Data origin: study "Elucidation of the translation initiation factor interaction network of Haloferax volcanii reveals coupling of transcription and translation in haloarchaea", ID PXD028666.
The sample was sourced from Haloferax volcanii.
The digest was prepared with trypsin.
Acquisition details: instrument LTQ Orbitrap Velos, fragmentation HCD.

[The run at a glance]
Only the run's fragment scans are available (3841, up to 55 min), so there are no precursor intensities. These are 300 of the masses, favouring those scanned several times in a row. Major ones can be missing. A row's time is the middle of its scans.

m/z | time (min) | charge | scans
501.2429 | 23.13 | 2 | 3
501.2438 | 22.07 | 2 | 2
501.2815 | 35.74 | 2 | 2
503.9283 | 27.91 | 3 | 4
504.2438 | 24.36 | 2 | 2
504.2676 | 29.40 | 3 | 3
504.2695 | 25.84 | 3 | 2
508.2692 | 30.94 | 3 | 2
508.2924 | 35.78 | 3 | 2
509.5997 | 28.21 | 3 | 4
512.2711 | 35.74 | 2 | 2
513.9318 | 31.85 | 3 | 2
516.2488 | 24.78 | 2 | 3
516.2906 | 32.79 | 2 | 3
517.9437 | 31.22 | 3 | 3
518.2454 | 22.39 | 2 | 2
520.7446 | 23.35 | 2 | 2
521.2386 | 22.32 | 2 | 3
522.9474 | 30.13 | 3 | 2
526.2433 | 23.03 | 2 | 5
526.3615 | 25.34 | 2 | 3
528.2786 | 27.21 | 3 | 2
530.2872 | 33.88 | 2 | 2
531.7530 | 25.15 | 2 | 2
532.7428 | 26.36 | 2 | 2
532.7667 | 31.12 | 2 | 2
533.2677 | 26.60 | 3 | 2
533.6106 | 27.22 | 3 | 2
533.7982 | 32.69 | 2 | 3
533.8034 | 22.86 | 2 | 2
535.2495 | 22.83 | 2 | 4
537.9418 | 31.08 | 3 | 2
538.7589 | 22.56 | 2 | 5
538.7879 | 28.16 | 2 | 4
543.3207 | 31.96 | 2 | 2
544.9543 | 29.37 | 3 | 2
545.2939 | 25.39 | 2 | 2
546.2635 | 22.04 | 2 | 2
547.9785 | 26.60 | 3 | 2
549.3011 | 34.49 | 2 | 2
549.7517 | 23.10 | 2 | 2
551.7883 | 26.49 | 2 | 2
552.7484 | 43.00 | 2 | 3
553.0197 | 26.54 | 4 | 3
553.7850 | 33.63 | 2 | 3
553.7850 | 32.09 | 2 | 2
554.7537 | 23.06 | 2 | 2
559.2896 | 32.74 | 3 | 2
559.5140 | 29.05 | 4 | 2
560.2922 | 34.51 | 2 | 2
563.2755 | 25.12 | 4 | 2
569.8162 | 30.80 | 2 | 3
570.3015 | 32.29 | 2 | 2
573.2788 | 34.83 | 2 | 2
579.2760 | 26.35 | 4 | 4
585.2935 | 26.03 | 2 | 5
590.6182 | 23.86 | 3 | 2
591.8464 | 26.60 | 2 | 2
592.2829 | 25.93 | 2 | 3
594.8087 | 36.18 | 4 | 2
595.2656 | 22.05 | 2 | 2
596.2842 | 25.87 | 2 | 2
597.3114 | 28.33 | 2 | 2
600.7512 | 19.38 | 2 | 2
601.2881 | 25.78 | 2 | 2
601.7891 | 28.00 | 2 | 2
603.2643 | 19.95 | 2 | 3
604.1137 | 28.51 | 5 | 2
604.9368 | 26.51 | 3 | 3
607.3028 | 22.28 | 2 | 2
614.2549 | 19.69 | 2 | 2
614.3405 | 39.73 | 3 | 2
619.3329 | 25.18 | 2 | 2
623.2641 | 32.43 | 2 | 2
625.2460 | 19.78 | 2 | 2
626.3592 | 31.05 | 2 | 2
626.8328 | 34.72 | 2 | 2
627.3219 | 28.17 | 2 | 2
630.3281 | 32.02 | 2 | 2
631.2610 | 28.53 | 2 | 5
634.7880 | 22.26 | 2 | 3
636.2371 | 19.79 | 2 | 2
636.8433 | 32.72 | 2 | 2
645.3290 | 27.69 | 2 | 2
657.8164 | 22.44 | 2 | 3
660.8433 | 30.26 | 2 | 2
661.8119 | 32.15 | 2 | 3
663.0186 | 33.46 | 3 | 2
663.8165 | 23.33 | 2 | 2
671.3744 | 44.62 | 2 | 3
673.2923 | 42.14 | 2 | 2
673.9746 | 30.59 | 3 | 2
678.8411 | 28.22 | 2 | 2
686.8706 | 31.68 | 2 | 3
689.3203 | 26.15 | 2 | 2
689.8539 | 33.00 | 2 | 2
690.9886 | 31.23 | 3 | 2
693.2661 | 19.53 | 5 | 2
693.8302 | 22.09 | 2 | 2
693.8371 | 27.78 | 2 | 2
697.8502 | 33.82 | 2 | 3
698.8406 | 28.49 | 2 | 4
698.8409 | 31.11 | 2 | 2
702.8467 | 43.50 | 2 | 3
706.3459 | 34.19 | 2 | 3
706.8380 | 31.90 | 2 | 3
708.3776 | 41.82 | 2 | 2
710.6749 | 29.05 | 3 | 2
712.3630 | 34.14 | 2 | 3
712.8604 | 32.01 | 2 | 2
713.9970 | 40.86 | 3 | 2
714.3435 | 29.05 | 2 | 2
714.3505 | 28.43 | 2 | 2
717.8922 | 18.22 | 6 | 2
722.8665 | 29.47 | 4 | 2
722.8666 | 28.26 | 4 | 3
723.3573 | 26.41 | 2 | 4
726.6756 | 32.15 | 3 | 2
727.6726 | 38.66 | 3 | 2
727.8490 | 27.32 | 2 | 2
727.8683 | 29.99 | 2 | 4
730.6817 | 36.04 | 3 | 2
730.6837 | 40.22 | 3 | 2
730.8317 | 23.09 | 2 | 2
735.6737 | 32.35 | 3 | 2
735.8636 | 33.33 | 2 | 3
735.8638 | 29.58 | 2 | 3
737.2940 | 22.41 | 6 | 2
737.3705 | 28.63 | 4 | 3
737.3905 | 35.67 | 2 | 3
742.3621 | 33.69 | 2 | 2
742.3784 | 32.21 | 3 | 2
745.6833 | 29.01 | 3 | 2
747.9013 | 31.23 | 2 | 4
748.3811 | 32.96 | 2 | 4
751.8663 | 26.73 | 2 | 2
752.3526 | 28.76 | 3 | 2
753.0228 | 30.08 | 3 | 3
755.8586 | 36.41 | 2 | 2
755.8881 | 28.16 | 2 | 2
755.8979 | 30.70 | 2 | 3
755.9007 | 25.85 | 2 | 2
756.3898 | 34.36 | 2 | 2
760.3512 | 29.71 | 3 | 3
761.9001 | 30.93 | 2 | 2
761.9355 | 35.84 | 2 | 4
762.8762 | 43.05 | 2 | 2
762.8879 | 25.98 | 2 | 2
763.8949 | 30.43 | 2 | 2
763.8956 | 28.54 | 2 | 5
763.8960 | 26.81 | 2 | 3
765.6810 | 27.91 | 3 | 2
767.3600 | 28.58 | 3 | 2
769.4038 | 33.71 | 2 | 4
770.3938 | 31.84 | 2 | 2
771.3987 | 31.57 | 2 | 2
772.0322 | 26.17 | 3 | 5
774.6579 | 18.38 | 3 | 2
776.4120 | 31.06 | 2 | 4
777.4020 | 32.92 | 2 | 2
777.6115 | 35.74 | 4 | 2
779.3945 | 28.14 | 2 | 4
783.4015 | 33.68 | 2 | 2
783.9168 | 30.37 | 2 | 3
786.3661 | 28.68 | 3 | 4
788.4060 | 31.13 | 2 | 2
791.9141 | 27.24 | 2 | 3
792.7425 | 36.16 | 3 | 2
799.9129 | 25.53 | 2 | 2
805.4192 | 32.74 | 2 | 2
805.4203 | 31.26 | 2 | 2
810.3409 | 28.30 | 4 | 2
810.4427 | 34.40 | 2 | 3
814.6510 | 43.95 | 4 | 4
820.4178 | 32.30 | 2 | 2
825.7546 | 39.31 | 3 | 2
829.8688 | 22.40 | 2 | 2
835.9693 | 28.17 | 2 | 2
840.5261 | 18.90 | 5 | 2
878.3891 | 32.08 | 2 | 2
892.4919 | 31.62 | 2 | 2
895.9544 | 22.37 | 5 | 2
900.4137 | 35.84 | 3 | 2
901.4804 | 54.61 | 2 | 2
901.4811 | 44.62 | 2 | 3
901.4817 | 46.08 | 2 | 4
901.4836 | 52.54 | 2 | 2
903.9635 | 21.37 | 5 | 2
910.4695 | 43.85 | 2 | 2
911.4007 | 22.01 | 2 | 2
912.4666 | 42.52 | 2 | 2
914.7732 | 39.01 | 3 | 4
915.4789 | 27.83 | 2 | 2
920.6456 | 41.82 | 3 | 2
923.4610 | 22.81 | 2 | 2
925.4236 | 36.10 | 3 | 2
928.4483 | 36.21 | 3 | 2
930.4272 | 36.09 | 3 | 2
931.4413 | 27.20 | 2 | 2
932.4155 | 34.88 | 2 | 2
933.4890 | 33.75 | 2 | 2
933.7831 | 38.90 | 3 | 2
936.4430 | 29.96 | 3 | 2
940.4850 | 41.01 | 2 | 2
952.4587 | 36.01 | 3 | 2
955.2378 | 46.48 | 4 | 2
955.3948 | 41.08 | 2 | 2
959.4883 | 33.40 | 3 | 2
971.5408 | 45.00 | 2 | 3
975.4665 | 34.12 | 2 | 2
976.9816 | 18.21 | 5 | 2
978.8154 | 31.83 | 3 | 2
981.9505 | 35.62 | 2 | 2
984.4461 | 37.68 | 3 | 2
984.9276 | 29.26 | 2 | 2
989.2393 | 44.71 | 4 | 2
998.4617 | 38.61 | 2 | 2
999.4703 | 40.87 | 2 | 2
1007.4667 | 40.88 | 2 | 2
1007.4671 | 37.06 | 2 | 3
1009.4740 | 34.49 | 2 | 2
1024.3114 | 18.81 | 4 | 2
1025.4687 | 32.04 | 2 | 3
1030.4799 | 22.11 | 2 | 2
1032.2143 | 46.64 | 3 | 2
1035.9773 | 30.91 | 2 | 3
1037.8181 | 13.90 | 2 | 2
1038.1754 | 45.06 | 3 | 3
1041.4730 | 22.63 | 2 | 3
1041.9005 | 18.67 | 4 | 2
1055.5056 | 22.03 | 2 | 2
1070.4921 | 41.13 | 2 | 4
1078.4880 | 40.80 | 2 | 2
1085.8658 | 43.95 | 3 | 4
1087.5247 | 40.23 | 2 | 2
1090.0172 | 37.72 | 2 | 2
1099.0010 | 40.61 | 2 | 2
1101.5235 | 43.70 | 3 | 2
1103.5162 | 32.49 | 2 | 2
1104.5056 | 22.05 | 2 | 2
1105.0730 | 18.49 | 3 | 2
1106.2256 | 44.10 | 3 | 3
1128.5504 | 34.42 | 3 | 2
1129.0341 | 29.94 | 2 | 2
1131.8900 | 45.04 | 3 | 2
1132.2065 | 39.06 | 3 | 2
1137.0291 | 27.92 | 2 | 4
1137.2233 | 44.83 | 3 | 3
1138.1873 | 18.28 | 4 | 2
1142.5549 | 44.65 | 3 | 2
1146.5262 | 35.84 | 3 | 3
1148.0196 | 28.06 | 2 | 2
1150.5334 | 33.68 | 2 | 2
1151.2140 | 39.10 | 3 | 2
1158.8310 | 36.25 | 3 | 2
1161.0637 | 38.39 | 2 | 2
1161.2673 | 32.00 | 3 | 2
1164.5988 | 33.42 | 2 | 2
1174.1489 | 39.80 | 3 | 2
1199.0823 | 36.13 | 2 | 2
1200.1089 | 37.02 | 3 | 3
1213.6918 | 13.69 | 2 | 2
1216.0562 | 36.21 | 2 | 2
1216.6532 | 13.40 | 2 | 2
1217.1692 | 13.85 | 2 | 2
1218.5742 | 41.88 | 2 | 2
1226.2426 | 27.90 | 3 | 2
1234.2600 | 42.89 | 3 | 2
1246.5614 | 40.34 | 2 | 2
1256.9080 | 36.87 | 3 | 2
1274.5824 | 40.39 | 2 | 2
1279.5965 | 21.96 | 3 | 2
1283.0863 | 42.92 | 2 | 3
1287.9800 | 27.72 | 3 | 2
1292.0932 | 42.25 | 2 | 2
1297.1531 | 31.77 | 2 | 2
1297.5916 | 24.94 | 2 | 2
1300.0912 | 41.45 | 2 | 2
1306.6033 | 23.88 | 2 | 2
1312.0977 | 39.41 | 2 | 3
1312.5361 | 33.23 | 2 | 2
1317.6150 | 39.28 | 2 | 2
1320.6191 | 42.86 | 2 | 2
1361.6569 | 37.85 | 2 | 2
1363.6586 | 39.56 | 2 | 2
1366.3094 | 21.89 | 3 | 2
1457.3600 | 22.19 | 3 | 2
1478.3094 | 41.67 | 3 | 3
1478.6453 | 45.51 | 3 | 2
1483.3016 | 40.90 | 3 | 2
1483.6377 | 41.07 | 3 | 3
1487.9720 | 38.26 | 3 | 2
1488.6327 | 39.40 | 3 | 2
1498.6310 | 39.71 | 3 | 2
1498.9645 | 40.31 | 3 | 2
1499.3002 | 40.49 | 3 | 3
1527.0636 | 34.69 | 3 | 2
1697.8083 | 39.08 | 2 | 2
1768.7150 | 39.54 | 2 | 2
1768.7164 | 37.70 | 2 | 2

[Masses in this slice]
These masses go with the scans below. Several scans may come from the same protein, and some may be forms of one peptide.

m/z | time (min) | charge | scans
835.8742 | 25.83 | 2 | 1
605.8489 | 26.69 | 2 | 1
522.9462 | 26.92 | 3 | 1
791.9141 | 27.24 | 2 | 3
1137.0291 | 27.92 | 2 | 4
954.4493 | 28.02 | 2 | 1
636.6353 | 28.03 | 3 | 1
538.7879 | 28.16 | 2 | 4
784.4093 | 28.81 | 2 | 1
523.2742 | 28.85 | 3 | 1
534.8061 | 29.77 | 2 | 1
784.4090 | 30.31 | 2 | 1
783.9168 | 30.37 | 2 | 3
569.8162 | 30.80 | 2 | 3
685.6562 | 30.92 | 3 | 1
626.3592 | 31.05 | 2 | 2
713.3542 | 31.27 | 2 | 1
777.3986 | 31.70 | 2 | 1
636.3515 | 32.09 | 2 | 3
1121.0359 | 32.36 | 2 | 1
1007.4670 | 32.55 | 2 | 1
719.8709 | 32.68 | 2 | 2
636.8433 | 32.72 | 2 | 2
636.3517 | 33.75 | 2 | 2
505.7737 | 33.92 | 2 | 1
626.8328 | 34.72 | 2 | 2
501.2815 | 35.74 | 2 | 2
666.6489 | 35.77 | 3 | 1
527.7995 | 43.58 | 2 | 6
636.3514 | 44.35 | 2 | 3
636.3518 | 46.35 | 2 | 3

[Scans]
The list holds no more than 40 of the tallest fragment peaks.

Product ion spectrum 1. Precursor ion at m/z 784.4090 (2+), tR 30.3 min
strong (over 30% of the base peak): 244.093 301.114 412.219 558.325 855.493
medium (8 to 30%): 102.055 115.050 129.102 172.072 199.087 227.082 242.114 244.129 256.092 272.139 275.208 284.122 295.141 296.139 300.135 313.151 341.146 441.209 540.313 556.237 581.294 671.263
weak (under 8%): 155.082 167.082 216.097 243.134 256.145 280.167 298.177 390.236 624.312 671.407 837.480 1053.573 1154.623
Annotation: 275.208 [y2 +KK]; 390.236 [y3 +D]; 558.325 [y5 +PA]; 671.407 [y6 +I]; 855.493 [y8 +PS]; 129.102 [y1-H2O]; 540.313 [y5-H2O]; 837.480 [y8-H2O]; 102.055 [a1]; 280.167 [int. PSI-H2O]; 284.122 [int. PAD]; 298.177 [int. PSI]; 412.219 [int. PADK]; 581.294 [int. PSIPAD]
Assignment: EGELPWPSIPADKK as its M+1 isotope
Chance of being right: 75%
Protein: a variant or close relative of Dihydrofolate reductase HdrA (hdrA, P15093), if the peptide is right

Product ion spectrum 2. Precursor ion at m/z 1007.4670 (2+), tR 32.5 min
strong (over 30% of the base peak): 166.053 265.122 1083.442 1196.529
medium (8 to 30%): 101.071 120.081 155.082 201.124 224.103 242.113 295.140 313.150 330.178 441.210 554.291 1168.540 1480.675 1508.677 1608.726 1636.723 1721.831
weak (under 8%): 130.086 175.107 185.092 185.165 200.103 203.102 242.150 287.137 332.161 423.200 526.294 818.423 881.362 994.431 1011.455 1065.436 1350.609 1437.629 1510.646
Annotation: 166.053 [y1 +M(ox)]; 265.122 [y2 +V]; 203.102 [b2 +TT]; 1083.442 [b9]; 1196.529 [b10 +L]; 1350.609 [b12 +PG]; 1437.629 [b13 +S]; 1508.677 [b14 +A]; 1636.723 [b15 +Q]; 201.124 [y2-CH4SO]; 185.092 [b2-H2O]; 332.161 [b3-H2O]; 1065.436 [b9-H2O]; 175.107 [a2]; 1480.675 [a14]; 1608.726 [a15]; 155.082 [int. PG]; 200.103 [int. AQ]; 224.103 [int. PGS-H2O]; 242.113 [int. PGS]; 242.150 [int. QI]; 287.137 [int. SAQ]; 313.150 [int. PGSA]; 441.210 [int. PGSAQ]; 554.291 [int. PGSAQI]; 101.071 [Imm-Q]; 120.081 [Imm-F]
Assignment: TTFESMRDDLPGSAQIVM(ox)
Chance of being right: 99%
Protein: Dihydrofolate reductase HdrA (hdrA, P15093)

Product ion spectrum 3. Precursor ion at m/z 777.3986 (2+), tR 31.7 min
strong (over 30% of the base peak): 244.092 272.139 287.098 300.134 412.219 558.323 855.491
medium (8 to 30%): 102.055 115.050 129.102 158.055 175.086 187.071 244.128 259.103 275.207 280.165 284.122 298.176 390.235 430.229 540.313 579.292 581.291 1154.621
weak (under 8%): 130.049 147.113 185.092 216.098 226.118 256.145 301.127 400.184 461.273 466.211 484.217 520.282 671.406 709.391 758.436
Annotation: 147.113 [y1 +K]; 275.207 [y2 +K]; 390.235 [y3 +D]; 461.273 [y4 +A]; 558.323 [y5 +P]; 671.406 [y6 +I]; 758.436 [y7 +S]; 855.491 [y8 +P]; 129.102 [y1-H2O]; 540.313 [y5-H2O]; 280.165 [int. PSI-H2O]; 284.122 [int. PAD]; 298.176 [int. PSI]; 412.219 [int. PADK]; 581.291 [int. PSIPAD]; 102.055 [Imm-E]
Assignment: DGELPWPSIPADKK as its M+1 isotope
Chance of being right: 90%
Protein: Dihydrofolate reductase HdrA (hdrA, P15093)

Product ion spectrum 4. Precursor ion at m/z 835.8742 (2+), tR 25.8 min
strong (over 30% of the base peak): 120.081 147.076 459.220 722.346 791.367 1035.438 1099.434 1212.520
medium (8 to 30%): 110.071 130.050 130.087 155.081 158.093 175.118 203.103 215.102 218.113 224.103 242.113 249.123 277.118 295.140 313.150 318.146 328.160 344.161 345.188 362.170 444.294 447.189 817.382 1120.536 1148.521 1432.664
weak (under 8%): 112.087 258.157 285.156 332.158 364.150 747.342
Annotation: 147.076 [y1 +Q]; 218.113 [y2 +A]; 362.170 [y4 +GS]; 459.220 [y5 +P]; 203.103 [b2 +TT]; 1099.434 [b9]; 1212.520 [b10 +L]; 130.050 [y1-NH3]; 332.158 [b3-H2O]; 1035.438 [b9-CH4SO]; 1148.521 [b10-CH4SO]; 224.103 [int. PGS-H2O]; 242.113 [int. PGS]; 313.150 [int. PGSA]; 364.150 [int. FES]; 112.087 [Imm-R-NH3]; 120.081 [Imm-F]
Assignment: TTFESM(ox)RDDLPGSAQ
Chance of being right: 75%
Protein: Dihydrofolate reductase HdrA (hdrA, P15093), if the peptide is right

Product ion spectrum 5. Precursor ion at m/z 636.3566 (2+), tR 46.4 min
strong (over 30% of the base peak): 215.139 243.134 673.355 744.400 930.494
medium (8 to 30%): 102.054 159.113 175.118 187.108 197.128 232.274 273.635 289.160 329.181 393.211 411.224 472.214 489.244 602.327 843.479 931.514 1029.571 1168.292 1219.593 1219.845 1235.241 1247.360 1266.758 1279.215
Annotation: 175.118 [y1 +R]; 289.160 [y2 +N]; 489.244 [y4 +AE]; 602.327 [y5 +L]; 673.355 [y6 +A]; 744.400 [y7 +A]; 843.479 [y8 +V]; 930.494 [y9 +S]; 1029.571 [y10 +V]; 243.134 [b2 +EL]; 472.214 [y4-NH3]; 411.224 [b4-H2O]; 102.054 [a1]; 215.139 [a2]; 159.113 [int. VS-CO]; 187.108 [int. VS]; 329.181 [int. SVAA]
Assignment: ELVSVAALAENR
Chance of being right: 90%
Protein: Dihydrofolate reductase HdrA (hdrA, P15093)

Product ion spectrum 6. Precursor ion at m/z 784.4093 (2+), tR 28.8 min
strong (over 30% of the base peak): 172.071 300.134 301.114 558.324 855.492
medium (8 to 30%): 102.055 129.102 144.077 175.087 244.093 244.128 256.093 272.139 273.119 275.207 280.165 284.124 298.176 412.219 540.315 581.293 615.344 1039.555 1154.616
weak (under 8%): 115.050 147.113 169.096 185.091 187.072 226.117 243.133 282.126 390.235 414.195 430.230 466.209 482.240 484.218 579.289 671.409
Annotation: 147.113 [y1 +K]; 275.207 [y2 +K]; 390.235 [y3 +D]; 558.324 [y5 +PA]; 671.409 [y6 +I]; 855.492 [y8 +PS]; 187.072 [b2 +EG]; 129.102 [y1-H2O]; 540.315 [y5-H2O]; 102.055 [a1]; 280.165 [int. PSI-H2O]; 284.124 [int. PAD]; 298.176 [int. PSI]; 412.219 [int. PADK]; 581.293 [int. PSIPAD]
Assignment: EGELPWPSIPADKK as its M+1 isotope
Chance of being right: 90%
Protein: a variant or close relative of Dihydrofolate reductase HdrA (hdrA, P15093)

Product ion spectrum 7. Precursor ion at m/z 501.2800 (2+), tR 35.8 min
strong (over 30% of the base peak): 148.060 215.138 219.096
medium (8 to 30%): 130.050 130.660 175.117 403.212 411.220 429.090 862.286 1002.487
Annotation: 148.060 [y1 +E]; 219.096 [y2 +A]; 403.212 [y4 +AL]; 130.050 [y1-H2O]; 411.220 [b4-H2O]; 215.138 [a2]
Assignment: ELVSVAALAE
Chance of being right: 85%
Protein: Dihydrofolate reductase HdrA (hdrA, P15093)

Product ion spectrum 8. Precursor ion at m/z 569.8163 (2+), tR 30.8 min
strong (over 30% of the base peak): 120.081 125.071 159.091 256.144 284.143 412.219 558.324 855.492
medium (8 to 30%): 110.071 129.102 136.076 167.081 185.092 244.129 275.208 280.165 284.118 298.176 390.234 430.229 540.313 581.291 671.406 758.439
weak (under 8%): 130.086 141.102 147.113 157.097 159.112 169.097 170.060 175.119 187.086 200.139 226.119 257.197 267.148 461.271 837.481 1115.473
Annotation: 147.113 [y1 +K]; 275.208 [y2 +K]; 390.234 [y3 +D]; 461.271 [y4 +A]; 558.324 [y5 +P]; 671.406 [y6 +I]; 758.439 [y7 +S]; 855.492 [y8 +P]; 129.102 [y1-H2O]; 130.086 [y1-NH3]; 257.197 [y2-H2O]; 540.313 [y5-H2O]; 837.481 [y8-H2O]; 256.144 [a2]; 141.102 [int. PA-CO]; 157.097 [int. PS-CO]; 167.081 [int. PS-H2O]; 169.097 [int. PA]; 185.092 [int. PS]; 244.129 [int. DK]; 280.165 [int. PSI-H2O]; 298.176 [int. PSI]; 412.219 [int. PADK]; 581.291 [int. PSIPAD]; 159.091 [Imm-W]
Assignment: PWPSIPADKK
Chance of being right: 99%
Protein: Dihydrofolate reductase HdrA (hdrA, P15093)

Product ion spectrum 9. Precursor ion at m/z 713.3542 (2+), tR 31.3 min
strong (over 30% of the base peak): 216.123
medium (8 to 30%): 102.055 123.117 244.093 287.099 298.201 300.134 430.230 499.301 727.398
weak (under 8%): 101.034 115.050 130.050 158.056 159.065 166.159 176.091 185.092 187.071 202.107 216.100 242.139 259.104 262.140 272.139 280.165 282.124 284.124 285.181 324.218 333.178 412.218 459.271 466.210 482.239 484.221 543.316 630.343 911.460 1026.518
Annotation: 262.140 [y2 +DK]; 333.178 [y3 +A]; 430.230 [y4 +P]; 543.316 [y5 +I]; 630.343 [y6 +S]; 727.398 [y7 +P]; 412.218 [y4-H2O]; 102.055 [Imm-E]
Assignment: DGELPWPSIPADK as its M+1 isotope
Chance of being right: 90%
Protein: Dihydrofolate reductase HdrA (hdrA, P15093)

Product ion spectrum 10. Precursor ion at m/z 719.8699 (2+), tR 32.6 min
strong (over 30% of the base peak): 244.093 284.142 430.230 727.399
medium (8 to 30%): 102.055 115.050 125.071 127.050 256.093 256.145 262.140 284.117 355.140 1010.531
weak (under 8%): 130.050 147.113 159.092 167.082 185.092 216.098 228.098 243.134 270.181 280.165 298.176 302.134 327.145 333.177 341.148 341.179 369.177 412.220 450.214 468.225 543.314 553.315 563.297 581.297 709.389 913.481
Annotation: 147.113 [y1 +K]; 262.140 [y2 +D]; 333.177 [y3 +A]; 430.230 [y4 +P]; 543.314 [y5 +I]; 727.399 [y7 +PS]; 913.481 [y8 +W]; 1010.531 [y9 +P]; 412.220 [y4-H2O]; 709.389 [y7-H2O]; 102.055 [a1]; 167.082 [int. PS-H2O]; 185.092 [int. PS]; 243.134 [int. EL]; 256.145 [int. PW-CO]; 280.165 [int. PSI-H2O]; 284.142 [int. PW]; 298.176 [int. PSI]; 468.225 [int. PWPS]; 581.297 [int. PSIPAD]; 159.092 [Imm-W]
Assignment: EGELPWPSIPADK
Chance of being right: 90%
Protein: a variant or close relative of Dihydrofolate reductase HdrA (hdrA, P15093)

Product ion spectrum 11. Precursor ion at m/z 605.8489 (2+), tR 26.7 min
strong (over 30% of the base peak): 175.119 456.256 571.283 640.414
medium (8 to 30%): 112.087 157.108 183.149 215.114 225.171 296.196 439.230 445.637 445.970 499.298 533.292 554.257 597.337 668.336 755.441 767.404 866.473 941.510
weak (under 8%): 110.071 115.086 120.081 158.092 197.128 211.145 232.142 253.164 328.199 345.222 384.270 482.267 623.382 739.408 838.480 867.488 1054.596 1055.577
Annotation: 175.119 [y1 +R]; 232.142 [y2 +G]; 345.222 [y3 +L]; 640.414 [y6 +PVV]; 755.441 [y7 +D]; 941.510 [y9 +AD]; 1054.596 [y10 +I]; 456.256 [b4]; 571.283 [b5 +D]; 668.336 [b6 +P]; 767.404 [b7 +V]; 866.473 [b8 +V]; 157.108 [y1-H2O]; 158.092 [y1-NH3]; 215.114 [y2-NH3]; 328.199 [y3-NH3]; 623.382 [y6-NH3]; 253.164 [b2-NH3]; 439.230 [b4-NH3]; 554.257 [b5-NH3]; 739.408 [a7]; 838.480 [a8]; 597.337 [p-NH3++]; 197.128 [int. PV]; 296.196 [int. PVV]; 112.087 [Imm-R-NH3]
Assignment: RIADDPVVLGR
Chance of being right: 99%
Protein: Dihydrofolate reductase HdrA (hdrA, P15093)

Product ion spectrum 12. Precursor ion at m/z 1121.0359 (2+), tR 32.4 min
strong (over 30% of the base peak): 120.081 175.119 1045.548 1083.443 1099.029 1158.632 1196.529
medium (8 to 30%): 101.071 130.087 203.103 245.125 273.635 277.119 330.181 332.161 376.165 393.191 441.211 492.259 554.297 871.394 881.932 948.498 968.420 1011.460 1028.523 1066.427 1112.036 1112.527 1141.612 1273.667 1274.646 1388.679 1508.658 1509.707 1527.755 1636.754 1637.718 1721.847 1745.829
Against scan 2, this peptide measures about 227.14 Da heavier. Recurring here: scan 2's b2, b9, b10, b14 and b15. Moved by the same mass: scan 2's y1 to 393.191 (y3 here), y2 to 492.259 (y4 here).
Annotation: 175.119 [y1 +R]; 393.191 [y3 +MS]; 492.259 [y4 +V]; 948.498 [y9]; 1045.548 [y10 +P]; 1158.632 [y11 +L]; 1273.667 [y12 +D]; 1388.679 [y13 +D]; 881.932 [y16++ +SMR]; 203.103 [b2 +TT]; 968.420 [b8]; 1083.443 [b9 +D]; 1196.529 [b10 +L]; 1508.658 [b14]; 1636.754 [b15 +Q]; 245.125 [y2-NH3]; 376.165 [y3-NH3]; 1028.523 [y10-NH3]; 1141.612 [y11-NH3]; 1527.755 [y14-NH3]; 1745.829 [y16-NH3]; 1011.460 [y18-NH3++]; 332.161 [b3-H2O]; 1066.427 [b9-NH3]; 1112.036 [p-H2O++]; 1112.527 [p-NH3++]; 277.119 [int. FE]; 441.211 [int. PGSAQ]; 554.297 [int. PGSAQI]; 101.071 [Imm-Q]; 120.081 [Imm-F]
Assignment: TTFESMRDDLPGSAQIVMSR
Chance of being right: 99%
Protein: Dihydrofolate reductase HdrA (hdrA, P15093)

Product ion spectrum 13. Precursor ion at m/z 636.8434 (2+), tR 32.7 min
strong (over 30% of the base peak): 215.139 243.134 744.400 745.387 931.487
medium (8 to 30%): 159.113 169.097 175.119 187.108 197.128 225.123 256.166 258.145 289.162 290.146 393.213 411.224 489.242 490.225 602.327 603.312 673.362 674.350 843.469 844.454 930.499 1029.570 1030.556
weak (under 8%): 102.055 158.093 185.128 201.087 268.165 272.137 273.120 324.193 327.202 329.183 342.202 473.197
Relative to scan 5, the neutral mass is about 0.97 Da heavier. Recurring here: scan 5's b2 and y1. Shifted by that mass: that scan's y4 to 490.225, y5 to 603.312, y7 to 745.387, y8 to 844.454, y9 to 931.487.
Annotation: 175.119 [y1 +R]; 290.146 [y2 +N(deam)]; 490.225 [y4 +AE]; 603.312 [y5 +L]; 674.350 [y6 +A]; 745.387 [y7 +A]; 844.454 [y8 +V]; 931.487 [y9 +S]; 1030.556 [y10 +V]; 243.134 [b2 +EL]; 342.202 [b3 +V]; 158.093 [y1-NH3]; 272.137 [y2-H2O]; 273.120 [y2-NH3]; 473.197 [y4-NH3]; 225.123 [b2-H2O]; 324.193 [b3-H2O]; 411.224 [b4-H2O]; 102.055 [a1]; 215.139 [a2]; 159.113 [int. VS-CO]; 169.097 [int. VS-H2O]; 185.128 [int. AL]; 187.108 [int. VS]; 201.087 [int. AE]; 256.166 [int. AAL]; 258.145 [int. SVA]; 327.202 [int. AALA]; 329.183 [int. SVAA]
Assignment: ELVSVAALAEN(deam)R
Chance of being right: 95%
Protein: Dihydrofolate reductase HdrA (hdrA, P15093)

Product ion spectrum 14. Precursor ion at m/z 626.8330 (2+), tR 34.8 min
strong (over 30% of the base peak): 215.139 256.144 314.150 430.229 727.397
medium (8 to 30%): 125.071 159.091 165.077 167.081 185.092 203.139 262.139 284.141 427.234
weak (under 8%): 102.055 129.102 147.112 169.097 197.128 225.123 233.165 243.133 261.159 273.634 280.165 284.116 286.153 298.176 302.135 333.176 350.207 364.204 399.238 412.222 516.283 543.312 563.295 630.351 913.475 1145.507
Relative to scan 10, this peptide measures about 186.07 Da lighter. Recurring here: that scan's y1, y2, y3, y4, y5, y7 and y8.
Annotation: 147.112 [y1 +K]; 262.139 [y2 +D]; 333.176 [y3 +A]; 430.229 [y4 +P]; 543.312 [y5 +I]; 630.351 [y6 +S]; 727.397 [y7 +P]; 364.204 [y7++]; 913.475 [y8 +W]; 243.133 [b2 +EL]; 129.102 [y1-H2O]; 412.222 [y4-H2O]; 225.123 [b2-H2O]; 102.055 [a1]; 215.139 [a2]; 167.081 [int. PS-H2O]; 169.097 [int. PA]; 185.092 [int. PS]; 256.144 [int. PW-CO]; 280.165 [int. PSI-H2O]; 284.141 [int. PW]; 298.176 [int. PSI]; 159.091 [Imm-W]
Assignment: ELPWPSIPADK
Chance of being right: 99%
Protein: Dihydrofolate reductase HdrA (hdrA, P15093)

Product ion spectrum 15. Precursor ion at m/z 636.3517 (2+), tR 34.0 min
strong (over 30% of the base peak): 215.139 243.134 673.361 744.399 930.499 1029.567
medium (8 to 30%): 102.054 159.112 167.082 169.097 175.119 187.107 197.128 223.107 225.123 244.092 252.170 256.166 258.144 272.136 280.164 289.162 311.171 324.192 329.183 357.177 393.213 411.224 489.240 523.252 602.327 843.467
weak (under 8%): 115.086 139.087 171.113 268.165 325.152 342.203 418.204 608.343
The same precursor as scan 5, but 12 min earlier. The peaks in common include that scan's y2, y4, y5, y6, y7, y8, y9 and y10.
Annotation: 175.119 [y1 +R]; 289.162 [y2 +N]; 418.204 [y3 +E]; 489.240 [y4 +A]; 602.327 [y5 +L]; 673.361 [y6 +A]; 744.399 [y7 +A]; 843.467 [y8 +V]; 930.499 [y9 +S]; 1029.567 [y10 +V]; 243.134 [b2 +EL]; 342.203 [b3 +V]; 272.136 [y2-NH3]; 225.123 [b2-H2O]; 324.192 [b3-H2O]; 411.224 [b4-H2O]; 102.054 [a1]; 215.139 [a2]; 159.112 [int. VS-CO]; 169.097 [int. VS-H2O]; 171.113 [int. VA]; 187.107 [int. VS]; 244.092 [int. EN]; 256.166 [int. AAL]; 258.144 [int. SVA]; 329.183 [int. SVAA]
Assignment: ELVSVAALAENR
Chance of being right: 99%
Protein: Dihydrofolate reductase HdrA (hdrA, P15093)

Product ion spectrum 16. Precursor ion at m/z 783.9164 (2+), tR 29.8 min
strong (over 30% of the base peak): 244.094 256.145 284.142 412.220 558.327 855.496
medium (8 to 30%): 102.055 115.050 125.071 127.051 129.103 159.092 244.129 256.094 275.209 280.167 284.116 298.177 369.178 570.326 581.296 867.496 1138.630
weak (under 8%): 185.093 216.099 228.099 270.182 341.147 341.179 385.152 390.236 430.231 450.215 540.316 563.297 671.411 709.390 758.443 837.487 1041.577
Against scan 10, the neutral mass is about 128.09 Da heavier. Moved by the same mass: that scan's y1 to 275.209 (y2 here), y2 to 390.236 (y3 here), y4 to 558.327 (y5 here), y5 to 671.411 (y6 here), y7 to 855.496 (y8 here).
Annotation: 275.209 [y2 +KK]; 390.236 [y3 +D]; 558.327 [y5 +PA]; 671.411 [y6 +I]; 758.443 [y7 +S]; 855.496 [y8 +P]; 1041.577 [y9 +W]; 1138.630 [y10 +P]; 129.103 [y1-H2O]; 540.316 [y5-H2O]; 837.487 [y8-H2O]; 102.055 [a1]; 280.167 [int. PSI-H2O]; 298.177 [int. PSI]; 412.220 [int. PADK]; 581.296 [int. PSIPAD]; 159.092 [Imm-W]
Assignment: EGELPWPSIPADKK
Chance of being right: 90%
Protein: a variant or close relative of Dihydrofolate reductase HdrA (hdrA, P15093)

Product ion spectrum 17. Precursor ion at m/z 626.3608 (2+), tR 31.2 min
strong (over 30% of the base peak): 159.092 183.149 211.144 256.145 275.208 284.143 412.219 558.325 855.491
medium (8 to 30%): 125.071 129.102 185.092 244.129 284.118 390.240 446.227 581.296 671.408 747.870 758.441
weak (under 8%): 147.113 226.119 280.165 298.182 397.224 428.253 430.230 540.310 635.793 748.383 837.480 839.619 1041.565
Relative to scan 8, the neutral mass is about 113.09 Da heavier. The peaks in common include that scan's y1, y2, y5, y6, y7 and y8.
Annotation: 147.113 [y1 +K]; 275.208 [y2 +K]; 558.325 [y5 +PAD]; 671.408 [y6 +I]; 758.441 [y7 +S]; 855.491 [y8 +P]; 428.253 [y8++]; 1041.565 [y9 +W]; 211.144 [b2 +LP]; 397.224 [b3 +W]; 129.102 [y1-H2O]; 540.310 [y5-H2O]; 837.480 [y8-H2O]; 183.149 [a2]; 185.092 [int. PS]; 244.129 [int. DK]; 412.219 [int. PADK]; 581.296 [int. PSIPAD]; 159.092 [Imm-W]
Assignment: LPWPSIPADKK
Chance of being right: 99%
Protein: Dihydrofolate reductase HdrA (hdrA, P15093)

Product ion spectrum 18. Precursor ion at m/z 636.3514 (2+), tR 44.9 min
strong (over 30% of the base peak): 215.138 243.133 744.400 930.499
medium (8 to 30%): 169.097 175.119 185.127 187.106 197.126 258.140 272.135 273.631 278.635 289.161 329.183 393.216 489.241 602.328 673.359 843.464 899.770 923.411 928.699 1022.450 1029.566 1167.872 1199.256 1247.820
The same precursor as scan 15, but 11 min later. The peaks in common include scan 15's y2, y4, y5, y6, y7, y8, y9 and y10.
Annotation: 175.119 [y1 +R]; 289.161 [y2 +N]; 489.241 [y4 +AE]; 602.328 [y5 +L]; 673.359 [y6 +A]; 744.400 [y7 +A]; 843.464 [y8 +V]; 930.499 [y9 +S]; 1029.566 [y10 +V]; 243.133 [b2 +EL]; 272.135 [y2-NH3]; 215.138 [a2]; 169.097 [int. VS-H2O]; 185.127 [int. AL]; 187.106 [int. VS]; 329.183 [int. SVAA]
Assignment: ELVSVAALAENR
Chance of being right: 99%
Protein: Dihydrofolate reductase HdrA (hdrA, P15093)

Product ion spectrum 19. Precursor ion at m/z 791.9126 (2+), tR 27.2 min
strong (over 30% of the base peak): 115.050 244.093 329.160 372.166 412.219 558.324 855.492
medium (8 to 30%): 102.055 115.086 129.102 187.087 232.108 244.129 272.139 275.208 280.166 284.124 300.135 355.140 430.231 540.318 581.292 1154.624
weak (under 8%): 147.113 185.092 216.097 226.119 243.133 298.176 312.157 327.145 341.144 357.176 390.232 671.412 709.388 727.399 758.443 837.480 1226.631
Relative to scan 16, this peptide measures about 15.99 Da heavier. Recurring here: that scan's y2, y3, y5, y6, y7 and y8. Shifted by that mass: scan 16's y10 to 1154.624.
Annotation: 147.113 [y1 +K]; 275.208 [y2 +K]; 390.232 [y3 +D]; 558.324 [y5 +PA]; 671.412 [y6 +I]; 758.443 [y7 +S]; 855.492 [y8 +P]; 1154.624 [y10 +PW(ox)]; 727.399 [y13++ +GEL]; 129.102 [y1-H2O]; 540.318 [y5-H2O]; 837.480 [y8-H2O]; 102.055 [a1]; 280.166 [int. PSI-H2O]; 284.124 [int. PAD]; 298.176 [int. PSI]; 412.219 [int. PADK]; 581.292 [int. PSIPAD]
Assignment: EGELPW(ox)PSIPADKK
Chance of being right: 70%
Runners-up: EGELP(ox)WPSIPADKK [5%]
Positional isomers that this scan does not fully resolve.
Protein: a variant or close relative of Dihydrofolate reductase HdrA (hdrA, P15093), if the peptide is right

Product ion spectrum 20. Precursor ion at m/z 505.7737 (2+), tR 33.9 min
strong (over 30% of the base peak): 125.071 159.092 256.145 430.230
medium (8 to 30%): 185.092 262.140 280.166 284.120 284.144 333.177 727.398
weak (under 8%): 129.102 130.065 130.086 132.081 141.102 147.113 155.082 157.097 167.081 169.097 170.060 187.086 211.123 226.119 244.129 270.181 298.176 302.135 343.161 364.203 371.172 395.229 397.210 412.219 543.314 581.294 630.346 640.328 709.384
Compared with scan 8, the neutral mass is about 128.09 Da lighter. Shared peaks include scan 8's y1. Moved by the same mass: scan 8's y4 to 333.177 (y3 here), y5 to 430.230 (y4 here), y6 to 543.314 (y5 here), y7 to 630.346 (y6 here), y8 to 727.398 (y7 here).
Annotation: 147.113 [y1 +K]; 262.140 [y2 +D]; 333.177 [y3 +A]; 430.230 [y4 +P]; 543.314 [y5 +I]; 630.346 [y6 +S]; 727.398 [y7 +P]; 364.203 [y7++]; 129.102 [y1-H2O]; 130.086 [y1-NH3]; 244.129 [y2-H2O]; 412.219 [y4-H2O]; 709.384 [y7-H2O]; 256.145 [a2]; 141.102 [int. PA-CO]; 157.097 [int. PS-CO]; 167.081 [int. PS-H2O]; 169.097 [int. PA]; 185.092 [int. PS]; 280.166 [int. PSI-H2O]; 298.176 [int. PSI]; 371.172 [int. WPS]; 395.229 [int. PSIP]; 397.210 [int. IPAD]; 581.294 [int. PSIPAD]; 159.092 [Imm-W]
Assignment: PWPSIPADK
Chance of being right: 90%
Protein: Dihydrofolate reductase HdrA (hdrA, P15093)

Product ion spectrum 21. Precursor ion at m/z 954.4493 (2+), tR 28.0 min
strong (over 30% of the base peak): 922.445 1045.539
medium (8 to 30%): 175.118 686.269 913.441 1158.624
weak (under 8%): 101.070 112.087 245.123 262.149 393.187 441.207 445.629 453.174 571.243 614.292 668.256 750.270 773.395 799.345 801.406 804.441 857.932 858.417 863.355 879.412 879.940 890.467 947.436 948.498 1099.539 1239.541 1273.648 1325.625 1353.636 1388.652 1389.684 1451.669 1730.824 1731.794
Compared with scan 12, this peptide measures about 333.17 Da lighter. The peaks in common include scan 12's y1, y3, y9, y10, y11 and y12. Shifted by that mass: scan 12's b9 to 750.270 (b6 here), b10 to 863.355 (b7 here).
Annotation: 175.118 [y1 +R]; 262.149 [y2 +S]; 393.187 [y3 +M]; 804.441 [y7]; 948.498 [y9 +GS]; 1045.539 [y10 +P]; 1158.624 [y11 +L]; 1273.648 [y12 +D]; 750.270 [b6]; 863.355 [b7 +L]; 245.123 [y2-NH3]; 571.243 [b5-CH4SO]; 686.269 [b6-CH4SO]; 922.445 [p-CH4SO++]; 441.207 [int. PGSAQ]; 101.070 [Imm-Q]; 112.087 [Imm-R-NH3]
Assignment: ESM(ox)RDDLPGSAQIVMSR
Chance of being right: 99%
Protein: Dihydrofolate reductase HdrA (hdrA, P15093)

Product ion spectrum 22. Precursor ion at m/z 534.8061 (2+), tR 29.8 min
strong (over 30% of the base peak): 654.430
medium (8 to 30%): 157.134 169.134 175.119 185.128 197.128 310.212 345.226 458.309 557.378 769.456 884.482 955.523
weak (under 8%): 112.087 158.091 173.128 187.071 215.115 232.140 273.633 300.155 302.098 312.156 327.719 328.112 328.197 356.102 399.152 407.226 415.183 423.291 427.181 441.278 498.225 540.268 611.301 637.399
Annotation: nothing assigned
Assignment: no reliable match

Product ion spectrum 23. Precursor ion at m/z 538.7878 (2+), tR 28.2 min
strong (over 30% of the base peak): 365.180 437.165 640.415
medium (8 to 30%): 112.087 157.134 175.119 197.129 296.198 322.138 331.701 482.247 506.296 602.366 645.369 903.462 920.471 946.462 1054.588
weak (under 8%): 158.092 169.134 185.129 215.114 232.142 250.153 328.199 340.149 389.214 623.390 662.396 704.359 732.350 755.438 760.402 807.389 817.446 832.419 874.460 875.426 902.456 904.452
Compared with scan 11, this peptide measures about 134.12 Da lighter. Recurring here: scan 11's y1, y2, y6 and y7. Shifted by that mass: that scan's b4 to 322.138 (b3 here), b5 to 437.165 (b4 here), b8 to 732.350 (b7 here).
Annotation: 175.119 [y1 +R]; 232.142 [y2 +G]; 640.415 [y6]; 755.438 [y7 +D]; 482.247 [y9++ +AD(na)]; 185.129 [b2 +IA]; 322.138 [b3 +D(na)]; 437.165 [b4 +D]; 732.350 [b7 +PVV]; 902.456 [b9 +LG]; 158.092 [y1-NH3]; 215.114 [y2-NH3]; 328.199 [y3-NH3]; 623.390 [y6-NH3]; 875.426 [y8-NH3]; 946.462 [y9-NH3]; 157.134 [a2]; 704.359 [a7]; 874.460 [a9]; 169.134 [int. PV-CO]; 197.129 [int. PV]; 296.198 [int. PVV]; 112.087 [Imm-R-NH3]
Assignment: IADDPVVLGR + a sodium ion in place of a proton (+21.982 Da) (site open)
Chance of being right: 90%
Protein: Dihydrofolate reductase HdrA (hdrA, P15093)

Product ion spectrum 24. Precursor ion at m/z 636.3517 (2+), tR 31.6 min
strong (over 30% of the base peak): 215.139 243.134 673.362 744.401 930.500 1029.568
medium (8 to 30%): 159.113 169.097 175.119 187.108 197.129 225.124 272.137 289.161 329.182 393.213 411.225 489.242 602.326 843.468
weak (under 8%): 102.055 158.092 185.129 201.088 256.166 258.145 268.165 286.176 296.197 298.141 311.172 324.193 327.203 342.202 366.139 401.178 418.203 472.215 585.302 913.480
Same precursor as scan 15, but 2 min earlier. Shared peaks include that scan's y3, y4, y5, y6, y7, y8, y9 and y10.
Annotation: 175.119 [y1 +R]; 289.161 [y2 +N]; 418.203 [y3 +E]; 489.242 [y4 +A]; 602.326 [y5 +L]; 673.362 [y6 +A]; 744.401 [y7 +A]; 843.468 [y8 +V]; 930.500 [y9 +S]; 1029.568 [y10 +V]; 243.134 [b2 +EL]; 342.202 [b3 +V]; 158.092 [y1-NH3]; 272.137 [y2-NH3]; 401.178 [y3-NH3]; 472.215 [y4-NH3]; 585.302 [y5-NH3]; 913.480 [y9-NH3]; 225.124 [b2-H2O]; 324.193 [b3-H2O]; 411.225 [b4-H2O]; 102.055 [a1]; 215.139 [a2]; 159.113 [int. VS-CO]; 169.097 [int. VS-H2O]; 185.129 [int. AL]; 187.108 [int. VS]; 201.088 [int. AE]; 256.166 [int. AAL]; 258.145 [int. SVA]; 268.165 [int. VSV-H2O]; 286.176 [int. VSV]; 327.203 [int. AALA]; 329.182 [int. SVAA]
Assignment: ELVSVAALAENR
Chance of being right: 99%
Protein: Dihydrofolate reductase HdrA (hdrA, P15093)

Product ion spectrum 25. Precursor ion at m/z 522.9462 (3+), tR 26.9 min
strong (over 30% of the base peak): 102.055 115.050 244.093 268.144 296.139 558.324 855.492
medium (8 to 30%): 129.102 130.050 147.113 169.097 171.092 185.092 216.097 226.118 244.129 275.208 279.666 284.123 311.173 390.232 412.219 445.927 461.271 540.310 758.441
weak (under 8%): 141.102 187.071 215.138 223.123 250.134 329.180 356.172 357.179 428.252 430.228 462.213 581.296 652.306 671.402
Same neutral mass as scan 16, in a different charge state, but 3 min earlier. The peaks in common include that scan's y2, y3, y5, y6, y7 and y8.
Annotation: 147.113 [y1 +K]; 275.208 [y2 +K]; 390.232 [y3 +D]; 461.271 [y4 +A]; 558.324 [y5 +P]; 279.666 [y5++]; 671.402 [y6 +I]; 758.441 [y7 +S]; 855.492 [y8 +P]; 428.252 [y8++]; 187.071 [b2 +EG]; 129.102 [y1-H2O]; 540.310 [y5-H2O]; 102.055 [a1]; 284.123 [int. PAD]; 412.219 [int. PADK]; 581.296 [int. PSIPAD]
Assignment: EGELPWPSIPADKK
Chance of being right: 99%
Protein: a variant or close relative of Dihydrofolate reductase HdrA (hdrA, P15093)

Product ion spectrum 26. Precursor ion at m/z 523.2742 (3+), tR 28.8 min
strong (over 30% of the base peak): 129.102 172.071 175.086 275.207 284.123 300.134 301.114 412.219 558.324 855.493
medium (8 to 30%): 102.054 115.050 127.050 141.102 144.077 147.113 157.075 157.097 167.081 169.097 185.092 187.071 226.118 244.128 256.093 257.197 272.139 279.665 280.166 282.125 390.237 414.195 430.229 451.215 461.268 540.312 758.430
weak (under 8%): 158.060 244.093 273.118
Annotation: 147.113 [y1 +K]; 275.207 [y2 +K]; 390.237 [y3 +D]; 461.268 [y4 +A]; 558.324 [y5 +P]; 279.665 [y5++]; 758.430 [y7 +SI]; 855.493 [y8 +P]; 187.071 [b2 +EG]; 129.102 [y1-H2O]; 257.197 [y2-H2O]; 540.312 [y5-H2O]; 102.054 [a1]; 284.123 [int. PAD]; 412.219 [int. PADK]; 280.166 [y5++ M+1]
Assignment: EGELPWPSIPADKK as its M+1 isotope
Chance of being right: 90%
Protein: a variant or close relative of Dihydrofolate reductase HdrA (hdrA, P15093)

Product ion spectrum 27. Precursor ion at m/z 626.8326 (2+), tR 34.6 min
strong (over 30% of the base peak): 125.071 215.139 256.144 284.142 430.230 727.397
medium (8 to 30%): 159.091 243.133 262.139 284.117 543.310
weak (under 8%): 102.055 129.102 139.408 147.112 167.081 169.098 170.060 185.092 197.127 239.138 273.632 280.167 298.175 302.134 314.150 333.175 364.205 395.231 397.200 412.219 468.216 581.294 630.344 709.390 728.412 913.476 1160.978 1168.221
The same precursor as scan 14 and at about the same time. Shared peaks include scan 14's y2, y3, y4, y5, y6, y7, y7++ and y8.
Annotation: 147.112 [y1 +K]; 262.139 [y2 +D]; 333.175 [y3 +A]; 430.230 [y4 +P]; 543.310 [y5 +I]; 630.344 [y6 +S]; 727.397 [y7 +P]; 364.205 [y7++]; 913.476 [y8 +W]; 243.133 [b2 +EL]; 129.102 [y1-H2O]; 412.219 [y4-H2O]; 709.390 [y7-H2O]; 102.055 [a1]; 215.139 [a2]; 167.081 [int. PS-H2O]; 169.098 [int. PA]; 185.092 [int. PS]; 280.167 [int. PSI-H2O]; 298.175 [int. PSI]; 395.231 [int. PSIP]; 581.294 [int. PSIPAD]; 159.091 [Imm-W]
Assignment: ELPWPSIPADK
Chance of being right: 99%
Protein: Dihydrofolate reductase HdrA (hdrA, P15093)

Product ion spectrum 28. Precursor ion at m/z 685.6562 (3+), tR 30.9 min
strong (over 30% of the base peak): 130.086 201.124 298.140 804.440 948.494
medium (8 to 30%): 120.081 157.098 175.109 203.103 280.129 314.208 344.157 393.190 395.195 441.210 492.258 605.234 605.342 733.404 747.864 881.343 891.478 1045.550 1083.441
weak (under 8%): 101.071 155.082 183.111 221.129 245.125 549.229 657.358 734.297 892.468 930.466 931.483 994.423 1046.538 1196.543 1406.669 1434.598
Relative to scan 21, this peptide measures about 147.06 Da heavier. The peaks in common include that scan's y3, y7 and y9.
Annotation: 393.190 [y3 +MSR]; 492.258 [y4 +V]; 605.342 [y5 +I]; 733.404 [y6 +Q]; 804.440 [y7 +A]; 891.478 [y8 +S]; 948.494 [y9 +G]; 881.343 [b7]; 994.423 [b8 +L]; 245.125 [y2-NH3]; 930.466 [y9-H2O]; 931.483 [y9-NH3]; 344.157 [int. GSAQ]; 101.071 [Imm-Q]; 120.081 [Imm-F]
Assignment: FESMRDDLP(ox)GSAQIVMSR
Chance of being right: 95%
Protein: Dihydrofolate reductase HdrA (hdrA, P15093)

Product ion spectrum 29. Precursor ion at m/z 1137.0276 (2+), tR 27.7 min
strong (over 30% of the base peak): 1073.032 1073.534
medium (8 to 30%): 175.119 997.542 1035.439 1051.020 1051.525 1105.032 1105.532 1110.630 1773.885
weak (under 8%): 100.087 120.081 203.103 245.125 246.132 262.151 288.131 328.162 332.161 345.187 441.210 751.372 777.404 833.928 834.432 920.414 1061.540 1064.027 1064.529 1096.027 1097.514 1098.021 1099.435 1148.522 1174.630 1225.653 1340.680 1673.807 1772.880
Annotation: 175.119 [y1 +R]; 262.151 [y2 +S]; 1061.540 [y10]; 1174.630 [y11 +L]; 203.103 [b2 +TT]; 1099.435 [b9]; 245.125 [y2-NH3]; 345.187 [y3-CH4SO]; 997.542 [y10-CH4SO]; 1110.630 [y11-CH4SO]; 1225.653 [y12-CH4SO]; 1340.680 [y13-CH4SO]; 332.161 [b3-H2O]; 920.414 [b8-CH4SO]; 1035.439 [b9-CH4SO]; 1148.522 [b10-CH4SO]; 1105.032 [p-CH4SO++]; 120.081 [Imm-F]; 1105.532 [p-CH4SO++ M+1]
Assignment: TTFESM(ox)RDDLPGSAQIVM(ox)SR
Chance of being right: 85%
Protein: Dihydrofolate reductase HdrA (hdrA, P15093)

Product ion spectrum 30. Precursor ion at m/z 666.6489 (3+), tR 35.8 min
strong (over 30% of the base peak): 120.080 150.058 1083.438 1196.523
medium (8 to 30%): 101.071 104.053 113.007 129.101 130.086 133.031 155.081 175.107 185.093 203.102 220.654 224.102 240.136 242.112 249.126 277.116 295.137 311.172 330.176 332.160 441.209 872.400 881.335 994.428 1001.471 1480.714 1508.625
Compared with scan 2, the neutral mass is about 15.99 Da lighter. Recurring here: scan 2's b2, b9 and b10. Shifted by that mass: that scan's y1 to 150.058, y2 to 249.126.
Annotation: 150.058 [y1 +M]; 249.126 [y2 +V]; 203.102 [b2 +TT]; 1083.438 [b9]; 1196.523 [b10 +L]; 185.093 [b2-H2O]; 332.160 [b3-H2O]; 175.107 [a2]; 155.081 [int. PG]; 224.102 [int. PGS-H2O]; 242.112 [int. PGS]; 277.116 [int. FE]; 441.209 [int. PGSAQ]; 101.071 [Imm-Q]; 104.053 [Imm-M]; 120.080 [Imm-F]
Assignment: TTFESMRDDLPGSAQIVM
Chance of being right: 90%
Protein: Dihydrofolate reductase HdrA (hdrA, P15093)

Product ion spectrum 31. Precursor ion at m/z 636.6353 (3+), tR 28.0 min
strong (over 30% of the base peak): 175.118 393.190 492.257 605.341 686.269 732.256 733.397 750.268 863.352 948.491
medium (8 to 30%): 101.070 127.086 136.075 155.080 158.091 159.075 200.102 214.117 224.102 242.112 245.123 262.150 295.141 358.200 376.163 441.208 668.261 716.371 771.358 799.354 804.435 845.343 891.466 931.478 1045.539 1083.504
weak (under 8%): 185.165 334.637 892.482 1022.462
Same neutral mass as scan 21, at another charge and at about the same time. Shared peaks include scan 21's b6, b7, y1, y2, y3, y7, y9 and y10.
Annotation: 175.118 [y1 +R]; 262.150 [y2 +S]; 393.190 [y3 +M]; 492.257 [y4 +V]; 605.341 [y5 +I]; 733.397 [y6 +Q]; 804.435 [y7 +A]; 891.466 [y8 +S]; 948.491 [y9 +G]; 1045.539 [y10 +P]; 750.268 [b6]; 863.352 [b7 +L]; 158.091 [y1-NH3]; 245.123 [y2-NH3]; 376.163 [y3-NH3]; 716.371 [y6-NH3]; 358.200 [y6-H2O++]; 686.269 [b6-CH4SO]; 732.256 [b6-H2O]; 799.354 [b7-CH4SO]; 845.343 [b7-H2O]; 127.086 [int. PG-CO]; 155.080 [int. PG]; 159.075 [int. SA]; 200.102 [int. AQ]; 224.102 [int. PGS-H2O]; 242.112 [int. PGS]; 441.208 [int. PGSAQ]; 101.070 [Imm-Q]
Assignment: ESM(ox)RDDLPGSAQIVMSR
Chance of being right: 99%
Protein: Dihydrofolate reductase HdrA (hdrA, P15093)

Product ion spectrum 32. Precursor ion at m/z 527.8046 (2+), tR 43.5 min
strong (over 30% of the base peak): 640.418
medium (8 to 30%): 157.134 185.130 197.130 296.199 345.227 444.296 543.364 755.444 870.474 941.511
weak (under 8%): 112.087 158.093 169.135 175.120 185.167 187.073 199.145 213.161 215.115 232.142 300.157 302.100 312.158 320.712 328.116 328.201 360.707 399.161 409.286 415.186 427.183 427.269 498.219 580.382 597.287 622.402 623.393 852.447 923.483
Relative to scan 23, the neutral mass is about 21.97 Da lighter. Shared peaks include that scan's b2, y1, y2, y6 and y7.
Annotation: 175.120 [y1 +R]; 232.142 [y2 +G]; 345.227 [y3 +L]; 444.296 [y4 +V]; 543.364 [y5 +V]; 640.418 [y6 +P]; 320.712 [y6++]; 755.444 [y7 +D]; 870.474 [y8 +D]; 941.511 [y9 +A]; 185.130 [b2 +IA]; 300.157 [b3 +D]; 415.186 [b4 +D]; 158.093 [y1-NH3]; 215.115 [y2-NH3]; 328.201 [y3-NH3]; 427.269 [y4-NH3]; 623.393 [y6-NH3]; 157.134 [a2]; 169.135 [int. PV-CO]; 185.167 [int. VL-CO]; 187.073 [int. AD]; 197.130 [int. PV]; 199.145 [int. VV]; 213.161 [int. VL]; 296.199 [int. PVV]; 302.100 [int. ADD]; 312.158 [int. DPV]; 328.116 [int. DDP]; 409.286 [int. PVVL]; 427.183 [int. DDPV]; 112.087 [Imm-R-NH3]
Assignment: IADDPVVLGR
Chance of being right: 90%
Protein: Dihydrofolate reductase HdrA (hdrA, P15093)

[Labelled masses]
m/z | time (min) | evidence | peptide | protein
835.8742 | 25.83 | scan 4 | TTFESM(ox)RDDLPGSAQ (uncertain) | hdrA, if the peptide is right
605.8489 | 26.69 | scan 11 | RIADDPVVLGR | hdrA
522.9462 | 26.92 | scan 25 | EGELPWPSIPADKK | a variant or close relative of hdrA
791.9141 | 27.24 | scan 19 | EGELPW(ox)PSIPADKK (uncertain) | a variant or close relative of hdrA, if the peptide is right
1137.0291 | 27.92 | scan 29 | TTFESM(ox)RDDLPGSAQIVM(ox)SR | hdrA
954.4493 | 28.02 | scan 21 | ESM(ox)RDDLPGSAQIVMSR | hdrA
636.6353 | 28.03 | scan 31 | ESM(ox)RDDLPGSAQIVMSR | hdrA
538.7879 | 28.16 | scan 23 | IADDPVVLGR, carrying a sodium ion in place of a proton (+21.982 Da) at an undetermined site | hdrA
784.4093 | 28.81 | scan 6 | EGELPWPSIPADKK as its M+1 isotope | a variant or close relative of hdrA
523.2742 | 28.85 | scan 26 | EGELPWPSIPADKK as its M+1 isotope | a variant or close relative of hdrA
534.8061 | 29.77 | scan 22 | unassigned | -
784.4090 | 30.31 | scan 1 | EGELPWPSIPADKK as its M+1 isotope (uncertain) | a variant or close relative of hdrA, if the peptide is right
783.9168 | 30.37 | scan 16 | EGELPWPSIPADKK | a variant or close relative of hdrA
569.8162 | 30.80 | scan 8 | PWPSIPADKK | hdrA
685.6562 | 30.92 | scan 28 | FESMRDDLP(ox)GSAQIVMSR | hdrA
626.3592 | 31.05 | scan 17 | LPWPSIPADKK | hdrA
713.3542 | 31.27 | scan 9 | DGELPWPSIPADK as its M+1 isotope | hdrA
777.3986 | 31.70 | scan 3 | DGELPWPSIPADKK as its M+1 isotope | hdrA
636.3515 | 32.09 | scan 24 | ELVSVAALAENR | hdrA
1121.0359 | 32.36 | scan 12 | TTFESMRDDLPGSAQIVMSR | hdrA
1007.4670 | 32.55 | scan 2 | TTFESMRDDLPGSAQIVM(ox) | hdrA
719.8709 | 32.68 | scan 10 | EGELPWPSIPADK | a variant or close relative of hdrA
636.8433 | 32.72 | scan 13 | ELVSVAALAEN(deam)R | hdrA
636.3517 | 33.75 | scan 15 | ELVSVAALAENR | hdrA
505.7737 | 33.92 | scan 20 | PWPSIPADK | hdrA
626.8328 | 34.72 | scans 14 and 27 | ELPWPSIPADK | hdrA
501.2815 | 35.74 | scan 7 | ELVSVAALAE | hdrA
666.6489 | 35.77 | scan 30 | TTFESMRDDLPGSAQIVM | hdrA
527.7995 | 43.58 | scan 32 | IADDPVVLGR | hdrA
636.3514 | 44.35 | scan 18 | ELVSVAALAENR | hdrA
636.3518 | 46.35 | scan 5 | ELVSVAALAENR | hdrA

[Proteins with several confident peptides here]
- Scans 2, 3, 5, 6, 7, 8, 9, 10, 11, 12, 13, 14, 15, 16, 17, 18, 20, 21, 23, 24, 25, 26, 27, 28, 29, 30, 31 and 32: 16 peptides of Dihydrofolate reductase HdrA (hdrA, P15093) or of its close relatives. Scans 1, 4 and 19 may belong here too.